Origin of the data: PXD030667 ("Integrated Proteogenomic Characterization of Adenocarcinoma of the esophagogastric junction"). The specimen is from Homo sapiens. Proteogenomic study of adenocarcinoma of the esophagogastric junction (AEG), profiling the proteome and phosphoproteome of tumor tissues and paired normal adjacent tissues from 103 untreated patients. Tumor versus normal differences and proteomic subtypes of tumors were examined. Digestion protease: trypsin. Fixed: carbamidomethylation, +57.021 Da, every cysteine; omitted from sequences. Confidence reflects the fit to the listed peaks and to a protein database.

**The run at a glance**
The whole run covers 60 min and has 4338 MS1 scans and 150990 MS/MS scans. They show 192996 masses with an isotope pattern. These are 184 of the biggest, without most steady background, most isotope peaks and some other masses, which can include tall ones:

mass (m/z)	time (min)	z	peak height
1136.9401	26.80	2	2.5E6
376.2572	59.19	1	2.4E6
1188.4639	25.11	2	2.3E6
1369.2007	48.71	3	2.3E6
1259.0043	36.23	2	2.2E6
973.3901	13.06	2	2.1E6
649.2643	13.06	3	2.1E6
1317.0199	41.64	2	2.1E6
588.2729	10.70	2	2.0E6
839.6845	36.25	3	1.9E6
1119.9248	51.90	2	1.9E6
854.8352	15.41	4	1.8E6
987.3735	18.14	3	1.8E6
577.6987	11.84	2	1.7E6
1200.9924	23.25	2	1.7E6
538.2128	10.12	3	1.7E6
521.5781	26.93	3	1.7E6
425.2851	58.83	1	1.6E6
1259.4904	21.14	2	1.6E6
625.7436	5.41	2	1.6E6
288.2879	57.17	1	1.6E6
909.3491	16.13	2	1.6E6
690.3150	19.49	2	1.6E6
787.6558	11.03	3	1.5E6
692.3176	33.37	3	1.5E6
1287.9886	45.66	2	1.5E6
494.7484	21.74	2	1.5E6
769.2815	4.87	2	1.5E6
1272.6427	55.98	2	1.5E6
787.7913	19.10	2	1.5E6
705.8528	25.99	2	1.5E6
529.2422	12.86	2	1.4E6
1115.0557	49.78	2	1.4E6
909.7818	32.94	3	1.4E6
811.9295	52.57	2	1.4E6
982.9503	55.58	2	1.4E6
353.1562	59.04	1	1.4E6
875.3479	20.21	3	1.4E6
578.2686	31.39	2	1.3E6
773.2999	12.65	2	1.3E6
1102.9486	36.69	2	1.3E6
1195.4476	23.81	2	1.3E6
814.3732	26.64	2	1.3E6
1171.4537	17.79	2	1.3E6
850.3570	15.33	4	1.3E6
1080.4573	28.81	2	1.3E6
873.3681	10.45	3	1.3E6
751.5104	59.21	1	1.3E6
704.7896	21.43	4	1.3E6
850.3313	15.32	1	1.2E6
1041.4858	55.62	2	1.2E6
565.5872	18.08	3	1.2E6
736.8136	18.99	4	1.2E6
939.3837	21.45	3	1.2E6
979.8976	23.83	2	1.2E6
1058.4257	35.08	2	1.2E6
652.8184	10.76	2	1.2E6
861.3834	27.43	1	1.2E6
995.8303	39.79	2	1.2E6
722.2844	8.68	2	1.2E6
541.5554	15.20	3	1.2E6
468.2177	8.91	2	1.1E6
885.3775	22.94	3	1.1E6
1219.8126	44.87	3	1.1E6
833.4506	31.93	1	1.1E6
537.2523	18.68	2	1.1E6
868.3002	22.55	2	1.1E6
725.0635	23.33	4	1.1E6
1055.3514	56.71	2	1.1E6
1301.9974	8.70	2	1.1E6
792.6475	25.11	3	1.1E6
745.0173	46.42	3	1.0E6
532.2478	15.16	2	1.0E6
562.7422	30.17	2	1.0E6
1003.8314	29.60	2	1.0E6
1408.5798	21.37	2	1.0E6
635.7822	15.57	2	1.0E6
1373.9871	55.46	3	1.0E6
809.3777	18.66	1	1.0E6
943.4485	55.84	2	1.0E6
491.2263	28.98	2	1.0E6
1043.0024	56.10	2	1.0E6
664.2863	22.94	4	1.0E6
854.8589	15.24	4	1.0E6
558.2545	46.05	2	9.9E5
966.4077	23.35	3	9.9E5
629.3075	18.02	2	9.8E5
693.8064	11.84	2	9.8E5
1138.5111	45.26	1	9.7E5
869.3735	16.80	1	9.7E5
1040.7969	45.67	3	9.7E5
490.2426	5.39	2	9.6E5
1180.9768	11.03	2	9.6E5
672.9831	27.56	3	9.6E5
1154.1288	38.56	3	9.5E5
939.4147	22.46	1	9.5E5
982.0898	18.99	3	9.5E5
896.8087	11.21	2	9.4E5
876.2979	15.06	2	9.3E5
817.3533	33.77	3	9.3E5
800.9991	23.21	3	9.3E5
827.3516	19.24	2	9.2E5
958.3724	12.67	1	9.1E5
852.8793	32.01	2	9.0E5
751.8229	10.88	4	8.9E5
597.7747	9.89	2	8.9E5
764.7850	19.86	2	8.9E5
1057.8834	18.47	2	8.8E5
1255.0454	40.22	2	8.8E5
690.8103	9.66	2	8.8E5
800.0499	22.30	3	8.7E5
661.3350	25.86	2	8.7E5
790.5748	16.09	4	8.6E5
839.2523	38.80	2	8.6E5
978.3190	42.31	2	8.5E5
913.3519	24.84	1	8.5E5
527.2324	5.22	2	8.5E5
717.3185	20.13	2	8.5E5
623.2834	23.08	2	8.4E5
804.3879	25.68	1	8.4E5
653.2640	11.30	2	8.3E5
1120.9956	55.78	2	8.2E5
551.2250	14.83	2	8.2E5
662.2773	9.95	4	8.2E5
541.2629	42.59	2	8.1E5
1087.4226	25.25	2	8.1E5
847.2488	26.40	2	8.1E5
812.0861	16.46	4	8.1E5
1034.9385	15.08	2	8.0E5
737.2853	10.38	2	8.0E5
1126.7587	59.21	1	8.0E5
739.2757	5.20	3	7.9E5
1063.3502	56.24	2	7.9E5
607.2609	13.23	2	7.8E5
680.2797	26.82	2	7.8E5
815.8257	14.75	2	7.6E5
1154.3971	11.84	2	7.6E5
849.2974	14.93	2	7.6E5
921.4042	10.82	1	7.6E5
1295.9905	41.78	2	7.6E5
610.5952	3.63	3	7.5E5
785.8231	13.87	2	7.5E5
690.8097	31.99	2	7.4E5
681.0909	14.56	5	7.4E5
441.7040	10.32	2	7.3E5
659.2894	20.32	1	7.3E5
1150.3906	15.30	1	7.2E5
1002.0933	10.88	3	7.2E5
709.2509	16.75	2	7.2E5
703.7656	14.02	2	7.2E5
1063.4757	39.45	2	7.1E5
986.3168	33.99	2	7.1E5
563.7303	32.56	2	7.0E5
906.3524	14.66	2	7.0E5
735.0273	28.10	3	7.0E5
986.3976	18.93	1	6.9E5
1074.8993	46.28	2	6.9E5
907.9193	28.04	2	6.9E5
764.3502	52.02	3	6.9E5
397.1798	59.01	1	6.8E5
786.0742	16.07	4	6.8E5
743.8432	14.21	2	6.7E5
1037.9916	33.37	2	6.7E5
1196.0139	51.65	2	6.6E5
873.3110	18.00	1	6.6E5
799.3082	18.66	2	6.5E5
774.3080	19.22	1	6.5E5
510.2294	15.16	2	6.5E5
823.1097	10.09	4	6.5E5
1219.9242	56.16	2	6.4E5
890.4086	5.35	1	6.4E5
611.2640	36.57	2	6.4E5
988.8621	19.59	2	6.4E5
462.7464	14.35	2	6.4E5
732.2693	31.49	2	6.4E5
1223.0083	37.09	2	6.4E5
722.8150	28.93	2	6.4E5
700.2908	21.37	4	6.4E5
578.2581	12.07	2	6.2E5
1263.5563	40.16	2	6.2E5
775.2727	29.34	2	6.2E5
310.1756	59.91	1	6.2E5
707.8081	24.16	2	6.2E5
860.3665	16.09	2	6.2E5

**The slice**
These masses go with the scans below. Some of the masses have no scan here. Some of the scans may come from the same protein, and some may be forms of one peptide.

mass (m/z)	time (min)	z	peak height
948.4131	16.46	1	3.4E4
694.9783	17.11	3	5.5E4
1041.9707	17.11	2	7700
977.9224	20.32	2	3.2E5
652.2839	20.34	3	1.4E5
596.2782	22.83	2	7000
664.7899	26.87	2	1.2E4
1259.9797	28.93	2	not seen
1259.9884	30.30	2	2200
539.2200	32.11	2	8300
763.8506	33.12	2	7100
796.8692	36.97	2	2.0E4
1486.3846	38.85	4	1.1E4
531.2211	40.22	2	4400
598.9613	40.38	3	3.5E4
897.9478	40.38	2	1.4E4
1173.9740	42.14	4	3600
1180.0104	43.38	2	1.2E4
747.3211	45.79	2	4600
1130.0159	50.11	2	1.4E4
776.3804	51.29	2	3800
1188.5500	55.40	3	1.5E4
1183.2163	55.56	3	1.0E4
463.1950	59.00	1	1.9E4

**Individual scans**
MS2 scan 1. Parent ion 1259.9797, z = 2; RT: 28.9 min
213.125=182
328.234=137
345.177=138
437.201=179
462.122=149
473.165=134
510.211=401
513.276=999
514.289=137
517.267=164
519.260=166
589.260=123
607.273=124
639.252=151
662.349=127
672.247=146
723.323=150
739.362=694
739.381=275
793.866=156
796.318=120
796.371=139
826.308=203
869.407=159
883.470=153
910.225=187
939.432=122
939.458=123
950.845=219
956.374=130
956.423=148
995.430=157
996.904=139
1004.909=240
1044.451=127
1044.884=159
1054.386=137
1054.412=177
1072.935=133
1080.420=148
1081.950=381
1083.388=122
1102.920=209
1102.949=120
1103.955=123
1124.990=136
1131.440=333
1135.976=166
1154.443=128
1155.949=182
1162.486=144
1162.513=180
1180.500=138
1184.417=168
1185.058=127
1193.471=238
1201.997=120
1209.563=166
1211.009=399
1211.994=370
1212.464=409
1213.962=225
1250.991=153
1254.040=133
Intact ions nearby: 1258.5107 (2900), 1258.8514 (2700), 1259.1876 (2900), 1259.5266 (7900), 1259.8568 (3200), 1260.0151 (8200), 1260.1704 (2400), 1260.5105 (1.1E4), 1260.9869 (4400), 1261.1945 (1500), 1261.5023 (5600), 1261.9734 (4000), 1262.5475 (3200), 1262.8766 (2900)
Peak labels:
513.276 y5
739.381 y7
939.458 y9
510.211 b5
607.273 b6
1083.388 b10
956.374 y19-H3PO4^2
1004.909 y20-H3PO4^2
1044.884 y20-H2O^2
1081.950 y22-H3PO4^2
589.260 b6-H2O
1193.471 b12-H2O
1211.009 parent-H3PO4^2
1250.991 parent-H2O^2
Top candidate: EEGPPPPS[+79.9663]PDGASS[+79.9663]DAEPEPPSGR (0.40) / EEGPPPPSPDGAS[+79.9663]S[+79.9663]DAEPEPPSGR (0.30) / EEGPPPPS[+79.9663]PDGAS[+79.9663]SDAEPEPPSGR (0.20)
The doubt is over which residue is modified.
From: Structural maintenance of chromosomes protein 4 (SMC4, Q9NTJ3)

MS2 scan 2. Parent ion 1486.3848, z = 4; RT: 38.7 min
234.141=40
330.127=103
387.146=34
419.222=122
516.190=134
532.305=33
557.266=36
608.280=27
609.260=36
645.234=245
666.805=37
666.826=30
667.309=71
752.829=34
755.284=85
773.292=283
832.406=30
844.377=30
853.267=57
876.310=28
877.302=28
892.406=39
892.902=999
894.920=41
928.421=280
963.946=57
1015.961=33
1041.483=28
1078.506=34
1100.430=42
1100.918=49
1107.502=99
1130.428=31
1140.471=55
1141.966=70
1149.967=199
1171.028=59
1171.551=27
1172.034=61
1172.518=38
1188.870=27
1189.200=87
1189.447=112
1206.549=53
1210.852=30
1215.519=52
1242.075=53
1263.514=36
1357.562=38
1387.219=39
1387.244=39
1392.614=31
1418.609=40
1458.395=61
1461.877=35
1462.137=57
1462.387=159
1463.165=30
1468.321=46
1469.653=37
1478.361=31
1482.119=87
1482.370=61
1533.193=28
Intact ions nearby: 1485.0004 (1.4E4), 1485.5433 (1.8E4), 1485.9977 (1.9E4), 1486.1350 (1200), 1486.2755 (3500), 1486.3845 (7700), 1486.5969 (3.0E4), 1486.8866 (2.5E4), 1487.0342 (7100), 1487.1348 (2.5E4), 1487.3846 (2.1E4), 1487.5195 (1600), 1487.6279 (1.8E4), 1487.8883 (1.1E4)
Peak labels: -
Top candidate: unknown

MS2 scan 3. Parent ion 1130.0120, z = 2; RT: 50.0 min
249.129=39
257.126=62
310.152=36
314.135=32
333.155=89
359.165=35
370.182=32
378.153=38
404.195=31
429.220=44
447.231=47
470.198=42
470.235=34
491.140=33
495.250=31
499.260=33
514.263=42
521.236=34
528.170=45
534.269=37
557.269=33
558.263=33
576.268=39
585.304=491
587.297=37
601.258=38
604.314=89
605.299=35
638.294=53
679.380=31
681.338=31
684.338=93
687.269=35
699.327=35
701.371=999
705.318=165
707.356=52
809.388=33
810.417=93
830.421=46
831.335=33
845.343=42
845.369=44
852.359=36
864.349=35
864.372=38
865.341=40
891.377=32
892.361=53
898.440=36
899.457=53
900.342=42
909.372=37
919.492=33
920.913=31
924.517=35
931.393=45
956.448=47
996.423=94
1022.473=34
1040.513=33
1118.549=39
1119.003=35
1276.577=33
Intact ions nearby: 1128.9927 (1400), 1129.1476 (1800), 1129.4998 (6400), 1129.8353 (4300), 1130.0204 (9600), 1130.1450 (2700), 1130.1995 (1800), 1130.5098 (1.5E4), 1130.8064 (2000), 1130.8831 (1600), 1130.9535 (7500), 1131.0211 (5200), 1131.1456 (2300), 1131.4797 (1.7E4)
Peak labels:
604.314 y5
701.371 y6
996.423 y9
333.155 b3
404.195 b4
576.268 b6
852.359 b8
909.372 b9
1022.473 b10
587.297 y5-NH3
684.338 y6-NH3
864.372 y7-H2O
898.440 y9-H3PO4
558.263 b6-H2O
891.377 b9-H2O
892.361 b9-NH3
257.126 GQA internal
Top candidate: FGQAATM[+15.9949]EGIGAIGGT[+79.9663]PPAFNR (0.90)
From: Non-POU domain-containing octamer-binding protein (NONO, Q15233)

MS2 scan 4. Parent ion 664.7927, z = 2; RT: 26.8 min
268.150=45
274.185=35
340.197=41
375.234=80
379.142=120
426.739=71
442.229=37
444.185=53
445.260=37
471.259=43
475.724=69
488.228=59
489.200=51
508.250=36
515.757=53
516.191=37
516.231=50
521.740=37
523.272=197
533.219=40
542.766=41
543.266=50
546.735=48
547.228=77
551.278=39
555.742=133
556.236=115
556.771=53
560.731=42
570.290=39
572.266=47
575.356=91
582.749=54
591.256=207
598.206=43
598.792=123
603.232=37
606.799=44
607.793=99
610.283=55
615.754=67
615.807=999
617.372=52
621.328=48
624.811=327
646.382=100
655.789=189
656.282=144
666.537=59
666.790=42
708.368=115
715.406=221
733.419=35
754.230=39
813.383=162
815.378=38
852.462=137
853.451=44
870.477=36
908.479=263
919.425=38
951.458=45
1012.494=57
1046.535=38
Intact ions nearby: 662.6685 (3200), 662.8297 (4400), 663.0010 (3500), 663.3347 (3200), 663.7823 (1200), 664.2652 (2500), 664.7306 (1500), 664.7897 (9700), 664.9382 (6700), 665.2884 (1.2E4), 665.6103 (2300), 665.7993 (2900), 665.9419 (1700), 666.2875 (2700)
Peak labels:
274.185 y2
375.234 y3
575.356 y5
646.382 y6
813.383 y7
475.724 y8^2
555.742 y9^2
591.256 y10^2
379.142 b3
754.230 b6
715.406 y7-H3PO4
852.462 y8-H3PO4
426.739 y8-H3PO4^2
1012.494 y9-H3PO4
546.735 y9-H2O^2
547.228 y9-NH3^2
582.749 y10-NH3^2
615.807 parent-H3PO4^2
655.789 parent-H2O^2
656.282 parent-NH3^2
Top candidate: FACHS[+79.9663]ASLTVR (0.95)
From: Non-POU domain-containing octamer-binding protein (NONO, Q15233)

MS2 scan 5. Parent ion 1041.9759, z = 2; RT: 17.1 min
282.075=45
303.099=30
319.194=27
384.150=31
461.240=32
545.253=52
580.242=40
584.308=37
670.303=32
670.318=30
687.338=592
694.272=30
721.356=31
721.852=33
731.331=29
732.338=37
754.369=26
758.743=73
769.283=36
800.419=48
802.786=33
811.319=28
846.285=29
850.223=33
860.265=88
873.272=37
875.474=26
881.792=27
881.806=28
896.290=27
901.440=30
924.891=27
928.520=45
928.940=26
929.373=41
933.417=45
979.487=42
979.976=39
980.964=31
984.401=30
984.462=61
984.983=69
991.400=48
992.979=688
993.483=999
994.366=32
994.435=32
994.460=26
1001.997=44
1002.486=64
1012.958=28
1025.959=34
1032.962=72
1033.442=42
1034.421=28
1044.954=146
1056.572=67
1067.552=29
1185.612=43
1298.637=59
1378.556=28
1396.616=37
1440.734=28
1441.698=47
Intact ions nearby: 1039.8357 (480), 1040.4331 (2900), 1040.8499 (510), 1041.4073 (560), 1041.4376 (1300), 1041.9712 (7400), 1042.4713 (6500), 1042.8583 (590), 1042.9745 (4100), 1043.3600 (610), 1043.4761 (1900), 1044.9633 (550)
Peak labels:
461.240 y4
687.338 y6
800.419 y7
928.520 y8
1056.572 y9
1185.612 y10
545.253 b5
731.331 b7
1396.616 b12
670.318 y6-NH3
584.308 y10-H2O^2
928.940 y17-H3PO4^2
929.373 b9-H3PO4
1298.637 b12-H3PO4
1378.556 b12-H2O
992.979 parent-H3PO4^2
1032.962 parent-H2O^2
1033.442 parent-NH3^2
993.483 parent-H3PO4^2 isotope
Top candidate: KATEDEGS[+79.9663]EQKIPEATNR (0.98)
From: Antithrombin-III (SERPINC1, P01008)

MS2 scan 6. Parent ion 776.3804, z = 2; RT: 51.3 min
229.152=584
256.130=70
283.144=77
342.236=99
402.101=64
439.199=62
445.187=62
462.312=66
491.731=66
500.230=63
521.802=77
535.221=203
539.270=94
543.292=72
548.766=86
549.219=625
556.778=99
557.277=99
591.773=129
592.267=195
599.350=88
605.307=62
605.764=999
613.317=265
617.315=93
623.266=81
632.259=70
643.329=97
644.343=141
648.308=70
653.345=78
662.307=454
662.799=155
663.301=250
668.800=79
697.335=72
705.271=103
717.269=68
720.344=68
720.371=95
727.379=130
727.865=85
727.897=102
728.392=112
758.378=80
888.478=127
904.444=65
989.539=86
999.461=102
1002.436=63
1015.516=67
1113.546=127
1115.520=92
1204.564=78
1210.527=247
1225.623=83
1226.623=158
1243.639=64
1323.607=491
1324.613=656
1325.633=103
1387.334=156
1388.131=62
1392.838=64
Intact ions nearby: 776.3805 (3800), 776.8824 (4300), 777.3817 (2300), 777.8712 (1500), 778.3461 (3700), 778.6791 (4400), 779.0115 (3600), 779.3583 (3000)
Peak labels:
229.152 y2
342.236 y3
643.329 b6
549.219 b10^2
1210.527 b11
605.764 b11^2
1323.607 b12
662.307 b12^2
1325.633 y12-H2O
999.461 b10-H3PO4
500.230 b10-H3PO4^2
556.778 b11-H3PO4^2
1225.623 b12-H3PO4
613.317 b12-H3PO4^2
727.379 parent-H3PO4^2
256.130 APS internal
557.277 b11-H3PO4^2 isotope
1324.613 b12 isotope
Top candidate: HAPSLHGS[+79.9663]TELLPL (0.50) / HAPSLHGST[+79.9663]ELLPL (0.10) / HAPS[+79.9663]LHGSTELLPL (0.05)
The doubt is over which residue is modified.
From: Rab GTPase-binding effector protein 2 (RABEP2, Q9H5N1), if the peptide is right

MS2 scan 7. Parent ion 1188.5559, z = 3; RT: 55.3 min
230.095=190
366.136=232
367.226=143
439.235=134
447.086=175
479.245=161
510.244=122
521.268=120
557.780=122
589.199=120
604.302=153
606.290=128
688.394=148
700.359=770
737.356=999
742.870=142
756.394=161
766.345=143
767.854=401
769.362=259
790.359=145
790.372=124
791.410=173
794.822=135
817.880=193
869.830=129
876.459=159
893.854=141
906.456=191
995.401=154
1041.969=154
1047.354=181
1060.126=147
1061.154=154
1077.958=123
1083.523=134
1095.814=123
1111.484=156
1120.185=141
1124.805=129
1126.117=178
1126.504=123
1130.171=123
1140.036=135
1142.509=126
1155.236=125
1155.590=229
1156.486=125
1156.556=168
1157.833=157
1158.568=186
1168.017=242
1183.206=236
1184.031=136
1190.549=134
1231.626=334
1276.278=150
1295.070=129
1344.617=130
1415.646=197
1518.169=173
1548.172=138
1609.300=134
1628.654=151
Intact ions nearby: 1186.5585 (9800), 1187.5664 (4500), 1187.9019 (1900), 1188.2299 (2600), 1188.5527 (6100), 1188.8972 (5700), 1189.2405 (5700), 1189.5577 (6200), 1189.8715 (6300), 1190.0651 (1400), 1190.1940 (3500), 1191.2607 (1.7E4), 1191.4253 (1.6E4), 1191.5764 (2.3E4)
Peak labels:
700.359 y6
767.854 y14^2
737.356 b8
1231.626 b14
521.268 PPGPAT internal
Top candidate: GAM[+15.9949]PPAPVPAGTPAPPGPATMM[+15.9949]PDGTLGLT[+79.9663]PPTTER (0.20) / GAM[+15.9949]PPAPVPAGTPAPPGPATMM[+15.9949]PDGT[+79.9663]LGLTPPTTER (0.20) / GAM[+15.9949]PPAPVPAGTPAPPGPATM[+15.9949]MPDGTLGLT[+79.9663]PPTTER (0.15)
The doubt is over which residue is modified.
From: Non-POU domain-containing octamer-binding protein (NONO, Q15233), if the peptide is right

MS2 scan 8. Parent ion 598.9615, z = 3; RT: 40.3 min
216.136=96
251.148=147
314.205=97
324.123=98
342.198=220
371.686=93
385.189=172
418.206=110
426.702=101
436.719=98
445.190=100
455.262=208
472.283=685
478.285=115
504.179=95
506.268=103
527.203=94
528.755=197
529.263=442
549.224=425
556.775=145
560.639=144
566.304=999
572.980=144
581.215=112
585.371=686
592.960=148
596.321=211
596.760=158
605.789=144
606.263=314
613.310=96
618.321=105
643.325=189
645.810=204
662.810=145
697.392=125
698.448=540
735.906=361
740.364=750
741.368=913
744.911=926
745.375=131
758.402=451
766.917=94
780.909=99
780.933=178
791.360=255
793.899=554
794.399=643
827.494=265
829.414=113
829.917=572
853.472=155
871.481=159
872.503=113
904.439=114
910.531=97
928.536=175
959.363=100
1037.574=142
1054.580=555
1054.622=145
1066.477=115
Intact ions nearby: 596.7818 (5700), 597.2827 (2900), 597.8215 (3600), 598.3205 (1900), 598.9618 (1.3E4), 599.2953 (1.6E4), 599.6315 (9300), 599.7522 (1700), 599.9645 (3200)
Peak labels:
472.283 y4
585.371 y5
698.448 y6
827.494 y7
928.536 y8
745.375 y13^2
793.899 y14^2
829.414 y15^2
506.268 b5
643.325 b6
549.224 b10^2
455.262 y4-NH3
910.531 y8-H2O
1054.580 y10-H3PO4
596.321 y11-H3PO4^2
744.911 y14-H3PO4^2
385.189 b8-H3PO4^2
556.775 b11-H3PO4^2
596.760 b11-H2O^2
613.310 b12-H3PO4^2
566.304 parent-H3PO4^3
592.960 parent-H2O^3
251.148 LH internal
794.399 y14^2 isotope
Top candidate: HAPSLHGS[+79.9663]TELLPLSR (0.98)
From: Rab GTPase-binding effector protein 2 (RABEP2, Q9H5N1)

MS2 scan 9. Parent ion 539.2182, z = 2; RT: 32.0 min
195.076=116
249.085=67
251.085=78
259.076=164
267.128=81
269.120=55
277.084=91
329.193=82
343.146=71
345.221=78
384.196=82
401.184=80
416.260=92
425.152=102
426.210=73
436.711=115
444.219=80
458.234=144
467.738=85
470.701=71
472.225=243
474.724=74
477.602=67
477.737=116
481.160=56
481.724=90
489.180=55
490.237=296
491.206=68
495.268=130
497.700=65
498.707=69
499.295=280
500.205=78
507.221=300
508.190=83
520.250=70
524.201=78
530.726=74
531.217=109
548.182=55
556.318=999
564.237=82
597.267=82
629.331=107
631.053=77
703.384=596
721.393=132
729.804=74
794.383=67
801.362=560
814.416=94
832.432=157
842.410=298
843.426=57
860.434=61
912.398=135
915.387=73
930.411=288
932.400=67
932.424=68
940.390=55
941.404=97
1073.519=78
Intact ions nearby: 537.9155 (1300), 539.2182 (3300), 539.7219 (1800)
Peak labels:
345.221 y3
416.260 y4
597.267 y5
801.362 y7
401.184 y7^2
930.411 y8
277.084 b2
499.295 y5-H3PO4
556.318 y6-H3PO4
703.384 y7-H3PO4
832.432 y8-H3PO4
912.398 y8-H2O
259.076 b2-H2O
490.237 parent-H3PO4^2
507.221 parent-CH4SO^2
Top candidate: M[+15.9949]EFGT[+79.9663]AGLR (0.99)
From: Phosphopentomutase (PGM2, Q96G03)

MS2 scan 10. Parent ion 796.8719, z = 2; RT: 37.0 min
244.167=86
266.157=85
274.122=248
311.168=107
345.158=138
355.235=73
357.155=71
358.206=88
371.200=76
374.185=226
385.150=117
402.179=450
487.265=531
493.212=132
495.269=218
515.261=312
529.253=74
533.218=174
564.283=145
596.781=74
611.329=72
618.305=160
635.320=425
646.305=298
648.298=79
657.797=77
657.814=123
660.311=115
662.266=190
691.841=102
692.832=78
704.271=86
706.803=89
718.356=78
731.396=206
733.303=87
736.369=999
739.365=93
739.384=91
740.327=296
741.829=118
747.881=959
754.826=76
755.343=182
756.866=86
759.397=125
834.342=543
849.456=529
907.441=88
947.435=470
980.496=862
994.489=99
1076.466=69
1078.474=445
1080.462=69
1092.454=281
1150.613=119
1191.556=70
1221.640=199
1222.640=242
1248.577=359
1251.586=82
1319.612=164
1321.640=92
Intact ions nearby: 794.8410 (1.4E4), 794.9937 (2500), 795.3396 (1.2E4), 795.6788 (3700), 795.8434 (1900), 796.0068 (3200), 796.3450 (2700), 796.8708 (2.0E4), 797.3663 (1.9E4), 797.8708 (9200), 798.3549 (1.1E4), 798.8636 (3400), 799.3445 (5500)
Peak labels:
244.167 y2
358.206 y3
495.269 y4
662.266 y5
733.303 y6
834.342 y7
947.435 y8
1078.474 y9
1191.556 y10
1248.577 y11
1319.612 y12
660.311 y12^2
740.327 y13^2
274.122 b2
345.158 b3
402.179 b4
515.261 b5
646.305 b6
564.283 y5-H3PO4
635.320 y6-H3PO4
736.369 y7-H3PO4
849.456 y8-H3PO4
980.496 y9-H3PO4
1150.613 y11-H3PO4
1221.640 y12-H3PO4
611.329 y12-H3PO4^2
1080.462 b10-H2O
1251.586 b12-H3PO4
374.185 a4
487.265 a5
618.305 a6
747.881 parent-H3PO4^2
1222.640 y12-H3PO4 isotope
Top candidate: LCAGIMITAS[+79.9663]HNPK (0.99)
From: Phosphopentomutase (PGM2, Q96G03)

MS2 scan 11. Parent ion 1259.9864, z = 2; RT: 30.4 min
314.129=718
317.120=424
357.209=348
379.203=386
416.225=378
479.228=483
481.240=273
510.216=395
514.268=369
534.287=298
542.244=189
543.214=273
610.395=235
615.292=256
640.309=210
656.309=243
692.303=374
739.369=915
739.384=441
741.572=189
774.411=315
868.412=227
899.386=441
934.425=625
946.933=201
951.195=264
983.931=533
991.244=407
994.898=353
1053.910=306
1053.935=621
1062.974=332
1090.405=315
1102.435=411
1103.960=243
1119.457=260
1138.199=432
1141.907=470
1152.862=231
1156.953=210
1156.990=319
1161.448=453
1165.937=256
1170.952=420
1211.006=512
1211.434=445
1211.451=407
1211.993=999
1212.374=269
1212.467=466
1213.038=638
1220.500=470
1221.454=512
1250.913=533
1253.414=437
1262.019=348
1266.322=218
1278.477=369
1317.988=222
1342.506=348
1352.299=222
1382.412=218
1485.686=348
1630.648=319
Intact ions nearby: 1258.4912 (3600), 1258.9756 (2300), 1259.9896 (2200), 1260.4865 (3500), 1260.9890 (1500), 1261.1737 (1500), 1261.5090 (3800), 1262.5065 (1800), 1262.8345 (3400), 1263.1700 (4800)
Peak labels:
416.225 y4
739.369 y7
868.412 y8
1221.454 y11
1053.910 y20^2
1102.435 y21^2
510.216 b5
1630.648 y16-H3PO4
1211.006 parent-H3PO4^2
Top candidate: EEGPPPPSPDGAS[+79.9663]S[+79.9663]DAEPEPPSGR (0.60) / EEGPPPPS[+79.9663]PDGASS[+79.9663]DAEPEPPSGR (0.20) / EEGPPPPS[+79.9663]PDGAS[+79.9663]SDAEPEPPSGR (0.10)
The doubt is over which residue is modified.
From: Structural maintenance of chromosomes protein 4 (SMC4, Q9NTJ3)

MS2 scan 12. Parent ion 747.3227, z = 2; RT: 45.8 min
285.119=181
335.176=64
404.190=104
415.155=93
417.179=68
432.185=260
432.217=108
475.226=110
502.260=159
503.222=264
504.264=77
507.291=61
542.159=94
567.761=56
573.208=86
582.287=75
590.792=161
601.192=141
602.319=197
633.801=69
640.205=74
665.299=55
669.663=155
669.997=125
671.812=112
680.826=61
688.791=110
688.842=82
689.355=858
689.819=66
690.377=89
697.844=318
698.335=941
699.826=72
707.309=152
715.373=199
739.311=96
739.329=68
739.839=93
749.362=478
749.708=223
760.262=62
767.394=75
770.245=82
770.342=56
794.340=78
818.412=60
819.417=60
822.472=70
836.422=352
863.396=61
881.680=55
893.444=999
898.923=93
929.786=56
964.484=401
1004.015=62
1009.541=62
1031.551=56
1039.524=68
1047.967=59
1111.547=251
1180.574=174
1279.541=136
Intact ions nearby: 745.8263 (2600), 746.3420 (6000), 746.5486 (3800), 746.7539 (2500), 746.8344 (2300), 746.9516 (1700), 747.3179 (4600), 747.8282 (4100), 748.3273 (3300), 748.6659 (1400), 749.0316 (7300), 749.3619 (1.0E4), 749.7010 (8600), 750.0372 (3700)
Peak labels:
432.217 y3
602.319 y5
689.355 y6
836.422 y7
893.444 y8
964.484 y9
1111.547 y10
818.412 y7-H2O
1180.574 y11-H3PO4
590.792 y11-H3PO4^2
285.119 b3-H3PO4
432.185 b4-H3PO4
503.222 b5-H3PO4
640.205 b6-H2O
707.309 b7-H3PO4
794.340 b8-H3PO4
698.335 parent-H3PO4^2
819.417 y7-H2O isotope
Top candidate: SQS[+79.9663]FAGFSGLQER (0.90) / S[+79.9663]QSFAGFSGLQER (0.10)
The doubt is over which residue is modified.
From: Rho family-interacting cell polarization regulator 2 (RIPOR2, Q9Y4F9)

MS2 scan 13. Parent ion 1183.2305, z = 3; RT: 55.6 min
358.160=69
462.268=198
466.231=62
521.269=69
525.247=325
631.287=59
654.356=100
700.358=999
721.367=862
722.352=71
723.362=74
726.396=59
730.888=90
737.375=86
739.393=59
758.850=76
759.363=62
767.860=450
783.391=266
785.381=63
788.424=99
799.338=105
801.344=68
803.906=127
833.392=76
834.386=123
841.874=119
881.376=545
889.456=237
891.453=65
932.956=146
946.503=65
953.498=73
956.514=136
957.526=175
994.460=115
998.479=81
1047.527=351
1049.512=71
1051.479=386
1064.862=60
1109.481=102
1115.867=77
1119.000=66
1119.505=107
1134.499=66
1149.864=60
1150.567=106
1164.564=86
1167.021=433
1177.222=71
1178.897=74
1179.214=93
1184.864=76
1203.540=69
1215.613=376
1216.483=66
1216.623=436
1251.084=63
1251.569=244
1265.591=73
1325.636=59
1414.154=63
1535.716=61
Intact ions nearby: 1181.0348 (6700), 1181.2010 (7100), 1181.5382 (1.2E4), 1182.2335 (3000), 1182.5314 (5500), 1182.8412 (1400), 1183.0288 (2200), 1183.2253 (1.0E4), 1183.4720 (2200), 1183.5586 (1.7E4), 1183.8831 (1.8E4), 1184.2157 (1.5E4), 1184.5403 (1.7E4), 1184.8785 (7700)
Peak labels:
700.358 y6
881.376 y7
994.460 y8
1051.479 y9
1164.564 y10
767.860 y14^2
1167.021 y22^2
1251.084 y24^2
1414.154 y28^2
525.247 b6
721.367 b8
889.456 b10
1047.527 b12
1215.613 b14
783.391 y7-H3PO4
953.498 y9-H3PO4
758.850 y14-H2O^2
1150.567 parent-H3PO4^3
1177.222 parent-H2O^3
462.268 PPAPV internal
521.269 PPGPAT internal
1216.623 b14 isotope
Top candidate: GAMPPAPVPAGTPAPPGPATMM[+15.9949]PDGTLGLT[+79.9663]PPTTER (0.50) / GAMPPAPVPAGTPAPPGPATM[+15.9949]MPDGTLGLT[+79.9663]PPTTER (0.40)
The doubt is over which residue is modified.
From: Non-POU domain-containing octamer-binding protein (NONO, Q15233)

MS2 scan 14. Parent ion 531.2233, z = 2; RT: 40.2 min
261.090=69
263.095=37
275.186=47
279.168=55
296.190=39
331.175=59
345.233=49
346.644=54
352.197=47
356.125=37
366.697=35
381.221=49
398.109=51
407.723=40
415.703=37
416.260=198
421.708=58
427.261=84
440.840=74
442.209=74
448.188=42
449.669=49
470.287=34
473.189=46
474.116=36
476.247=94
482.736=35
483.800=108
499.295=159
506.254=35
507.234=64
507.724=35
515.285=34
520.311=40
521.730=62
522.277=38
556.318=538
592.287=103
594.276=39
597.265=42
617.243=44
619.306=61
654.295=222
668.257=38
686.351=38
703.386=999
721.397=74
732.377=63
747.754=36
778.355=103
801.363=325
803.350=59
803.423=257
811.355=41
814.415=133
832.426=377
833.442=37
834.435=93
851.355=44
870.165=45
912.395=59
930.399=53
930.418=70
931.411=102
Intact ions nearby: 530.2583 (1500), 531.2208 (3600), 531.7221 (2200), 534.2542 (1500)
Relative to scan 9, the neutral mass is about 15.99 Da lighter. Recurring here: scan 9's y4, y7 and y8. Moved by the same mass: that scan's b2 to 261.090.
Peak labels:
416.260 y4
654.295 y6
801.363 y7
930.399 y8
261.090 b2
499.295 y5-H3PO4
556.318 y6-H3PO4
703.386 y7-H3PO4
352.197 y7-H3PO4^2
832.426 y8-H3PO4
912.395 y8-H2O
Top candidate: MEFGT[+79.9663]AGLR (0.99)
From: Phosphopentomutase (PGM2, Q96G03)

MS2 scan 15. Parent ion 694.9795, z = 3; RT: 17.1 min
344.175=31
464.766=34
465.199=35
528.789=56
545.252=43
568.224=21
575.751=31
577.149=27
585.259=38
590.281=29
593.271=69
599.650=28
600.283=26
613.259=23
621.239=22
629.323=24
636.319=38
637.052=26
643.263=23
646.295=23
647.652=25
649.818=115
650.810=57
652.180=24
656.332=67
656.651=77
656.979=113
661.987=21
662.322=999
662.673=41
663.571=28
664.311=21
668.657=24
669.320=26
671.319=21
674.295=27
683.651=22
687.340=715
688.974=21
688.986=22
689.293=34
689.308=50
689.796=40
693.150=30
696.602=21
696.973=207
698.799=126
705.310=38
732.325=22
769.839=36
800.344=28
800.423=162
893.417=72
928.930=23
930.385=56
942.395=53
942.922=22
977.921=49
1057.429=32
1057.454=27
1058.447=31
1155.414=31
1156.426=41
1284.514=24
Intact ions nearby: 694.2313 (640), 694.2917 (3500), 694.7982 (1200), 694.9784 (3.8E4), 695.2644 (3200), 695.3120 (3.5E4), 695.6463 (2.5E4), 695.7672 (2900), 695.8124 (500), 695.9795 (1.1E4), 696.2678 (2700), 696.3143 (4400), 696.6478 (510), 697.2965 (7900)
Same neutral mass as scan 5, in a different charge state and at about the same time. The peaks in common include that scan's b5, y6 and y7.
Peak labels:
590.281 y5
687.340 y6
344.175 y6^2
800.423 y7
464.766 y8^2
528.789 y9^2
705.310 y12^2
769.839 y13^2
942.395 y16^2
977.921 y17^2
545.252 b5
674.295 b6
1155.414 b10
698.799 b12^2
669.320 y6-H2O
656.332 y12-H3PO4^2
893.417 y16-H3PO4^2
928.930 y17-H3PO4^2
800.344 b8-H3PO4
465.199 b9-H3PO4^2
1057.454 b10-H3PO4
593.271 b11-H3PO4^2
649.818 b12-H3PO4^2
689.796 b12-H2O^2
662.322 parent-H3PO4^3
688.974 parent-H2O^3
689.308 parent-NH3^3
1156.426 b10 isotope
Top candidate: KATEDEGS[+79.9663]EQKIPEATNR (0.99)
From: Antithrombin-III (SERPINC1, P01008)

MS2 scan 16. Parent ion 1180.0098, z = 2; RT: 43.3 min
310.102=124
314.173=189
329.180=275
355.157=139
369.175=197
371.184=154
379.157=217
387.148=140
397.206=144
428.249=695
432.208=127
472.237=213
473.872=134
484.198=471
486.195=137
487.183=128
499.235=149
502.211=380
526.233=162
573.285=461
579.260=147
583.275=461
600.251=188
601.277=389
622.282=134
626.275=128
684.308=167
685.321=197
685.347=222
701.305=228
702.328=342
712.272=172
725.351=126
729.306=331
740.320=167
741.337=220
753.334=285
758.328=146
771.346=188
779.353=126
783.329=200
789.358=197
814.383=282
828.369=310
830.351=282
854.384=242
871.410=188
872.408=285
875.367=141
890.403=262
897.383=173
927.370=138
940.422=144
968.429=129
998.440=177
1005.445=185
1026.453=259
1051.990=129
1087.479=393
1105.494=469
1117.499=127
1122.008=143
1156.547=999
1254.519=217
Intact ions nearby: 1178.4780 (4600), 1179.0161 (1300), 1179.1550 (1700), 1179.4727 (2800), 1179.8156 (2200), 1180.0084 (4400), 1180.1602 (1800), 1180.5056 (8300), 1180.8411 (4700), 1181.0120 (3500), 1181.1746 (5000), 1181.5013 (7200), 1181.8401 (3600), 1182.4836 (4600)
Peak labels:
783.329 y7
1254.519 y12
502.211 b5
601.277 b6
702.328 b7
789.358 b8
890.403 b9
1105.494 b11
329.180 y4-H3PO4
428.249 y5-H3PO4
685.347 y7-H3PO4
814.383 y8-H3PO4
871.410 y9-H3PO4
1156.547 y12-H3PO4
484.198 b5-H2O
583.275 b6-H2O
684.308 b7-H2O
771.346 b8-H2O
1087.479 b11-H2O
573.285 a6
387.148 EQE internal
Top candidate: ETVDGVTSTNTPSTGEQEVS[+79.9663]AGL (0.98)
From: Isoform B of C-C chemokine receptor type 2 (CCR2, P41597-2)

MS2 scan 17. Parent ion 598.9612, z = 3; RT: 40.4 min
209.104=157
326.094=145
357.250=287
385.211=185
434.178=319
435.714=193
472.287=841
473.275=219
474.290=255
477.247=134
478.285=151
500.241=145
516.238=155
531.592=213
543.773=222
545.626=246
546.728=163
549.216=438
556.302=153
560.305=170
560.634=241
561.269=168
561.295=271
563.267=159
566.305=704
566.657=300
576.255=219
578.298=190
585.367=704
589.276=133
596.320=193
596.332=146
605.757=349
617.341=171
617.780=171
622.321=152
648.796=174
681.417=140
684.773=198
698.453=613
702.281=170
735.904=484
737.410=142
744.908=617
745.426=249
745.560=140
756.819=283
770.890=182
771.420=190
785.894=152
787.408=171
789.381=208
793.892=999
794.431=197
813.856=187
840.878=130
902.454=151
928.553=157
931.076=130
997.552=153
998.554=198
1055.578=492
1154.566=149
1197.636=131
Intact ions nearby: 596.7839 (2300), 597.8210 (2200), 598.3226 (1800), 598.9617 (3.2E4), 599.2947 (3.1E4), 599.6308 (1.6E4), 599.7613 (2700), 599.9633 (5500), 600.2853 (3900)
Same precursor as scan 8 and at about the same time. The peaks in common include that scan's b10^2, y4, y5, y6, y8 and y14^2.
Peak labels:
472.287 y4
585.367 y5
698.453 y6
928.553 y8
793.892 y14^2
209.104 b2
434.178 b8^2
549.216 b10^2
605.757 b11^2
681.417 y6-NH3
997.552 y9-H3PO4
596.332 y11-H3PO4^2
744.908 y14-H3PO4^2
435.714 b9-H3PO4^2
500.241 b10-H3PO4^2
566.305 parent-H3PO4^3
Top candidate: HAPSLHGS[+79.9663]TELLPLSR (0.85) / HAPS[+79.9663]LHGSTELLPLSR (0.10)
The doubt is over which residue is modified.
From: Rab GTPase-binding effector protein 2 (RABEP2, Q9H5N1)

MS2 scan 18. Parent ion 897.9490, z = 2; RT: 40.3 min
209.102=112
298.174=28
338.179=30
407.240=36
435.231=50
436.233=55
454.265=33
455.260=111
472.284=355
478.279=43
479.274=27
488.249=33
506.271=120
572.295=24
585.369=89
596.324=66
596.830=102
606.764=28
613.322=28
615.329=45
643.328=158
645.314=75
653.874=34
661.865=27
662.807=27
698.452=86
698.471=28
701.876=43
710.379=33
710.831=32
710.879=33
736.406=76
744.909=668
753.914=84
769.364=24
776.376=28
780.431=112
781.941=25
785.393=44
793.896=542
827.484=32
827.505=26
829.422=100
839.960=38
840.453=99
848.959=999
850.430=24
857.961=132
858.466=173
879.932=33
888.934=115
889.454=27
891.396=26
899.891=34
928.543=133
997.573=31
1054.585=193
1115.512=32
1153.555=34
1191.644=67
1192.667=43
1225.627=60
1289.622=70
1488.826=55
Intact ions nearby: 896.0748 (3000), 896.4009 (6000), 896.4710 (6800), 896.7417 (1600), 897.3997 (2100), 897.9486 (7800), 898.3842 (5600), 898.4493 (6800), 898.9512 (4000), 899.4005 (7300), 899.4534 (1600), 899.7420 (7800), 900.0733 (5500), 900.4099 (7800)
Same neutral mass as scan 8, at another charge and at about the same time. Shared peaks include scan 8's b5, b6, y4, y5, y6, y8, y14^2 and y15^2.
Peak labels:
472.284 y4
585.369 y5
698.452 y6
928.543 y8
1289.622 y11
645.314 y11^2
793.896 y14^2
829.422 y15^2
209.102 b2
506.271 b5
643.328 b6
710.831 b13^2
455.260 y4-NH3
997.573 y9-H3PO4
1054.585 y10-H3PO4
1191.644 y11-H3PO4
596.324 y11-H3PO4^2
744.909 y14-H3PO4^2
780.431 y15-H3PO4^2
769.364 b8-H3PO4
1225.627 b12-H3PO4
613.322 b12-H3PO4^2
615.329 a6
848.959 parent-H3PO4^2
888.934 parent-H2O^2
298.174 PSL internal
338.179 SLH internal
435.231 PSLH internal
Top candidate: HAPSLHGS[+79.9663]TELLPLSR (0.98)
From: Rab GTPase-binding effector protein 2 (RABEP2, Q9H5N1)

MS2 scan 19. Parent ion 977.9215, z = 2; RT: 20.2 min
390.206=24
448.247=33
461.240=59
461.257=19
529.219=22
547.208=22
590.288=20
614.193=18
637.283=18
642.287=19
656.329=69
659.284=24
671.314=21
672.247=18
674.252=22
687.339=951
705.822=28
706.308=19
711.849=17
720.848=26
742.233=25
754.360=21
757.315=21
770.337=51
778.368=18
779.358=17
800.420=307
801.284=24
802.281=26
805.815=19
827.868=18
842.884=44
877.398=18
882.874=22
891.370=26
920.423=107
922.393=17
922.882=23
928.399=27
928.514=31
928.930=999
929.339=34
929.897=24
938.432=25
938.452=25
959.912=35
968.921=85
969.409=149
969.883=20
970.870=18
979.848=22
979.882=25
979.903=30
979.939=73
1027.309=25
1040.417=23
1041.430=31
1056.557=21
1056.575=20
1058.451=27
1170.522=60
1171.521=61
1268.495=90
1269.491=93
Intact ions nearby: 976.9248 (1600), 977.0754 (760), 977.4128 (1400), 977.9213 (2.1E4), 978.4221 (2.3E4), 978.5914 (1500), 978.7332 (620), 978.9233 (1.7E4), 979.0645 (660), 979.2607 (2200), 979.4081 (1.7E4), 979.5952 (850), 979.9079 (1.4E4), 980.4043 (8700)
Against scan 15, this peptide measures about 128.09 Da lighter. Recurring here: that scan's y5, y6 and y7. Moved by the same mass: that scan's b10 to 1027.309 (b9 here).
Peak labels:
390.206 y3
461.240 y4
590.288 y5
687.339 y6
800.420 y7
928.514 y8
1056.575 y9
1027.309 b9
1268.495 b11
656.329 y12-H3PO4^2
720.848 y13-H3PO4^2
778.368 y14-H3PO4^2
842.884 y15-H3PO4^2
882.874 y15-H2O^2
672.247 b7-H3PO4
801.284 b8-H3PO4
929.339 b9-H3PO4
529.219 b10-H3PO4^2
1170.522 b11-H3PO4
928.930 parent-H3PO4^2
968.921 parent-H2O^2
969.409 parent-NH3^2
1171.521 b11-H3PO4 isotope
1269.491 b11 isotope
Top candidate: ATEDEGS[+79.9663]EQKIPEATNR (0.99)
From: Antithrombin-III (SERPINC1, P01008)

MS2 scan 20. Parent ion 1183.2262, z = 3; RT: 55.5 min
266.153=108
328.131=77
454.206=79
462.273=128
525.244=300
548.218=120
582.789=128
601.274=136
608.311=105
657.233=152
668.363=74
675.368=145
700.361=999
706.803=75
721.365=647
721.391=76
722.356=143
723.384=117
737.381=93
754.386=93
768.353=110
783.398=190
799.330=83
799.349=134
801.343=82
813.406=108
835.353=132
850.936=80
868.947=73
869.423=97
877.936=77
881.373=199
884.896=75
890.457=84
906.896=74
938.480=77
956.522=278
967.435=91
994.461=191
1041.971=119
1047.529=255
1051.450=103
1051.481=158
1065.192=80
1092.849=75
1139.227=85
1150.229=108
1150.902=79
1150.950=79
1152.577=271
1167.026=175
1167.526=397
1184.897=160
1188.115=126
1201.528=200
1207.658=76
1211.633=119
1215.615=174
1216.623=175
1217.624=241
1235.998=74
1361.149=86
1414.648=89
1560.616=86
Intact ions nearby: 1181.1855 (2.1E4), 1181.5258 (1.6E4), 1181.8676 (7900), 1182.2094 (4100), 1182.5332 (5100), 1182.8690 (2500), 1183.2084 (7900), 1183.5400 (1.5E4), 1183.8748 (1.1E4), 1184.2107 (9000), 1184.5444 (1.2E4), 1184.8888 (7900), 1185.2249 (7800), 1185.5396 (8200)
Peak labels:
700.361 y6
881.373 y7
994.461 y8
1051.481 y9
582.789 y10^2
906.896 y16^2
1167.026 y22^2
454.206 b5
525.244 b6
721.365 b8
1047.529 b12
1215.615 b14
783.398 y7-H3PO4
462.273 PPAPV internal
548.218 PATMM[+15.9949] internal
1167.526 y22^2 isotope
1216.623 b14 isotope
1217.624 b14 2nd isotope
Top candidate: GAMPPAPVPAGTPAPPGPATMM[+15.9949]PDGTLGLT[+79.9663]PPTTER (0.50) / GAMPPAPVPAGTPAPPGPATM[+15.9949]MPDGTLGLT[+79.9663]PPTTER (0.40)
The doubt is over which residue is modified.
From: Non-POU domain-containing octamer-binding protein (NONO, Q15233)

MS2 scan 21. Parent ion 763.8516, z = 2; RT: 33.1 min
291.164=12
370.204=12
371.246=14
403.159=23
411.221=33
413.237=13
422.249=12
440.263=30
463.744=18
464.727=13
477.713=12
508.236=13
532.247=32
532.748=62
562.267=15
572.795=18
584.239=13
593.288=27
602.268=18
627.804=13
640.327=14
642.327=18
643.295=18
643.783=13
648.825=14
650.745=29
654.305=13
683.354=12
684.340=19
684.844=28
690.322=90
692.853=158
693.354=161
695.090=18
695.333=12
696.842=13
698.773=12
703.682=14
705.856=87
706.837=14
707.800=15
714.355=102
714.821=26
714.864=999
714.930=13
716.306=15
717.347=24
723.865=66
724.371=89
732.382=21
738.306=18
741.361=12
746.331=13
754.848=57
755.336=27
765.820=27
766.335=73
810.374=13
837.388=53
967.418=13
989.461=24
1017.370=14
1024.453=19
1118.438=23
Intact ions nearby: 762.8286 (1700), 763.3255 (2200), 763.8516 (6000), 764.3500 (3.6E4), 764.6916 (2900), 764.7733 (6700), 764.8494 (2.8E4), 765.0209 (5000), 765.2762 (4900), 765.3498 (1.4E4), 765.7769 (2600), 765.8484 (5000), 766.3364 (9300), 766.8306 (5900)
Peak labels:
690.322 y6
989.461 y9
371.246 b3
738.306 b6
837.388 b7
440.263 b4-H3PO4
370.204 b7-H3PO4^2
627.804 b12-H3PO4^2
714.864 parent-H3PO4^2
754.848 parent-H2O^2
755.336 parent-NH3^2
Top candidate: RLTS[+79.9663]AEVPMATDR (0.85) / RLT[+79.9663]SAEVPMATDR (0.05)
The doubt is over which residue is modified.
From: Rho family-interacting cell polarization regulator 2 (RIPOR2, Q9Y4F9)

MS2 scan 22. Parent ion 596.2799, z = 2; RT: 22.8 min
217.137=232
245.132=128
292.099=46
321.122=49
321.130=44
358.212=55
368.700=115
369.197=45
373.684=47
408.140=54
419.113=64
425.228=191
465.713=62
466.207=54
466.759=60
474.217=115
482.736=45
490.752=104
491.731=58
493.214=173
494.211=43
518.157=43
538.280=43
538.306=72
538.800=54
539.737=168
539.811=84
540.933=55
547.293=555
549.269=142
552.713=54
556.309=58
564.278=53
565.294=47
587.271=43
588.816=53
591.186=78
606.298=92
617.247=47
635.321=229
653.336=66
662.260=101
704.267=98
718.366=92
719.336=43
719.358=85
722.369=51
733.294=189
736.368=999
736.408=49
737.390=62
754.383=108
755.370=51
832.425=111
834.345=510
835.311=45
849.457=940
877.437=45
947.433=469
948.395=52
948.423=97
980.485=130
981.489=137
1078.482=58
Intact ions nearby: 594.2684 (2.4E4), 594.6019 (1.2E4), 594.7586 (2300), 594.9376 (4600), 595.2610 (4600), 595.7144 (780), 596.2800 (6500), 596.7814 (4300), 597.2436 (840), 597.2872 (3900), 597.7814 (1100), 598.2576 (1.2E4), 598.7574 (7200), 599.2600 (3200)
Compared with scan 10, the neutral mass is about 401.18 Da lighter. The peaks in common include that scan's y5, y6, y8 and y9. Moved by the same mass, divided by the ion's charge: that scan's y13^2 to 539.737 (y9^2 here).
Peak labels:
662.260 y5
733.294 y6
947.433 y8
474.217 y8^2
1078.482 y9
539.737 y9^2
245.132 b2
358.212 b3
834.345 b7
948.395 b8
564.278 y5-H3PO4
635.321 y6-H3PO4
849.457 y8-H3PO4
425.228 y8-H3PO4^2
465.713 y8-NH3^2
980.485 y9-H3PO4
490.752 y9-H3PO4^2
736.368 b7-H3PO4
368.700 b7-H3PO4^2
217.137 a2
547.293 parent-H3PO4^2
587.271 parent-H2O^2
981.489 y9-H3PO4 isotope
Top candidate: IMITAS[+79.9663]HNPK (0.99)
From: Phosphopentomutase (PGM2, Q96G03)

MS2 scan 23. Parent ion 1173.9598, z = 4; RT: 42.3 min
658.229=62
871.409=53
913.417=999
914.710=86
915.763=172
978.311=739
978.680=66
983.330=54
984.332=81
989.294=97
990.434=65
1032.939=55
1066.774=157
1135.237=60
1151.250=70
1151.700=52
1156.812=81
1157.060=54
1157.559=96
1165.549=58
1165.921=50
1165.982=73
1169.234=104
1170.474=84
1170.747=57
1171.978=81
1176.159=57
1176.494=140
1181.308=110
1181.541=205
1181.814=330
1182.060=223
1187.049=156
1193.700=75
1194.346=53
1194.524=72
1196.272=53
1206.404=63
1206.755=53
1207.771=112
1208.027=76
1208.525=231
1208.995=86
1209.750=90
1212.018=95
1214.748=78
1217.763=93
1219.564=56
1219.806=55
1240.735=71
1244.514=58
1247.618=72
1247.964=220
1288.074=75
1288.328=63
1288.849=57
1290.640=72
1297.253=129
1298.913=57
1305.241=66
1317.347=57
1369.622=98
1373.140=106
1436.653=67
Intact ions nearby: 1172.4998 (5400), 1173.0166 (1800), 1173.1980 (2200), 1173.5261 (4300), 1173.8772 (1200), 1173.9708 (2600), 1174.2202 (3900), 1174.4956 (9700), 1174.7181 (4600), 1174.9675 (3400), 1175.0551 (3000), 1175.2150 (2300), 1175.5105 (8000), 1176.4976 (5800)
Peak labels: -
Top candidate: unidentified

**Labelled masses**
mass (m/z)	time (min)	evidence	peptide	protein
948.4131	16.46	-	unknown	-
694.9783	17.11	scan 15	KATEDEGS[+79.9663]EQKIPEATNR	SERPINC1
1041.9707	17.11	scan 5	KATEDEGS[+79.9663]EQKIPEATNR	SERPINC1
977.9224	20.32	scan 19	ATEDEGS[+79.9663]EQKIPEATNR	SERPINC1
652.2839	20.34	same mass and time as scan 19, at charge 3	ATEDEGS[+79.9663]EQKIPEATNR	SERPINC1
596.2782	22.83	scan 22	IMITAS[+79.9663]HNPK	PGM2
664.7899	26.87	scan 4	FACHS[+79.9663]ASLTVR	NONO
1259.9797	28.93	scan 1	EEGPPPPS[+79.9663]PDGASS[+79.9663]DAEPEPPSGR (site uncertain)	SMC4
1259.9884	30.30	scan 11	EEGPPPPSPDGAS[+79.9663]S[+79.9663]DAEPEPPSGR (site uncertain)	SMC4
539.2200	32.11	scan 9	M[+15.9949]EFGT[+79.9663]AGLR	PGM2
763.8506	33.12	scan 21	RLTS[+79.9663]AEVPMATDR (site uncertain)	RIPOR2
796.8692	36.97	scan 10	LCAGIMITAS[+79.9663]HNPK	PGM2
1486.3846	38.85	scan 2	unknown	-
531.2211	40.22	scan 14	MEFGT[+79.9663]AGLR	PGM2
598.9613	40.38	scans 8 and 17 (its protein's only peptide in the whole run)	HAPSLHGS[+79.9663]TELLPLSR	RABEP2 (rests on one peptide)
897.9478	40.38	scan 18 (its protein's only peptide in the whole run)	HAPSLHGS[+79.9663]TELLPLSR	RABEP2 (rests on one peptide)
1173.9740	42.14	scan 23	unknown	-
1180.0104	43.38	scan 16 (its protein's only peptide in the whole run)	ETVDGVTSTNTPSTGEQEVS[+79.9663]AGL	CCR2 (rests on one peptide)
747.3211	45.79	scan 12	SQS[+79.9663]FAGFSGLQER (site uncertain)	RIPOR2
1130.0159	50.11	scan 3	FGQAATM[+15.9949]EGIGAIGGT[+79.9663]PPAFNR	NONO
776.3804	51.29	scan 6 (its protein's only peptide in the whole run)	HAPSLHGS[+79.9663]TELLPL (uncertain)	RABEP2, if the peptide is right (rests on one peptide)
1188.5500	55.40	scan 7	GAM[+15.9949]PPAPVPAGTPAPPGPATMM[+15.9949]PDGTLGLT[+79.9663]PPTTER (only a guess)	NONO, if the peptide is right
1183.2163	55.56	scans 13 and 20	GAMPPAPVPAGTPAPPGPATMM[+15.9949]PDGTLGLT[+79.9663]PPTTER (site uncertain)	NONO
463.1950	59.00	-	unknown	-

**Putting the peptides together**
- Scans 3, 4, 13 and 20: 3 peptides of Non-POU domain-containing octamer-binding protein (NONO, Q15233). These scans cover residues 143-153 and 399-456 of its 471 residues. Scan 7 may belong here too.
- Scans 5, 15 and 19: 2 peptides of Antithrombin-III (SERPINC1, P01008). These scans cover residues 61-78 of its 464 residues.
- Scans 9, 10, 14 and 22: 3 peptides of Phosphopentomutase (PGM2, Q96G03). These scans cover residues 55-63 and 156-169 of its 612 residues.
- Scans 12 and 21: 2 peptides of Rho family-interacting cell polarization regulator 2 (RIPOR2, Q9Y4F9). These scans cover residues 19-31 and 570-582 of its 1068 residues.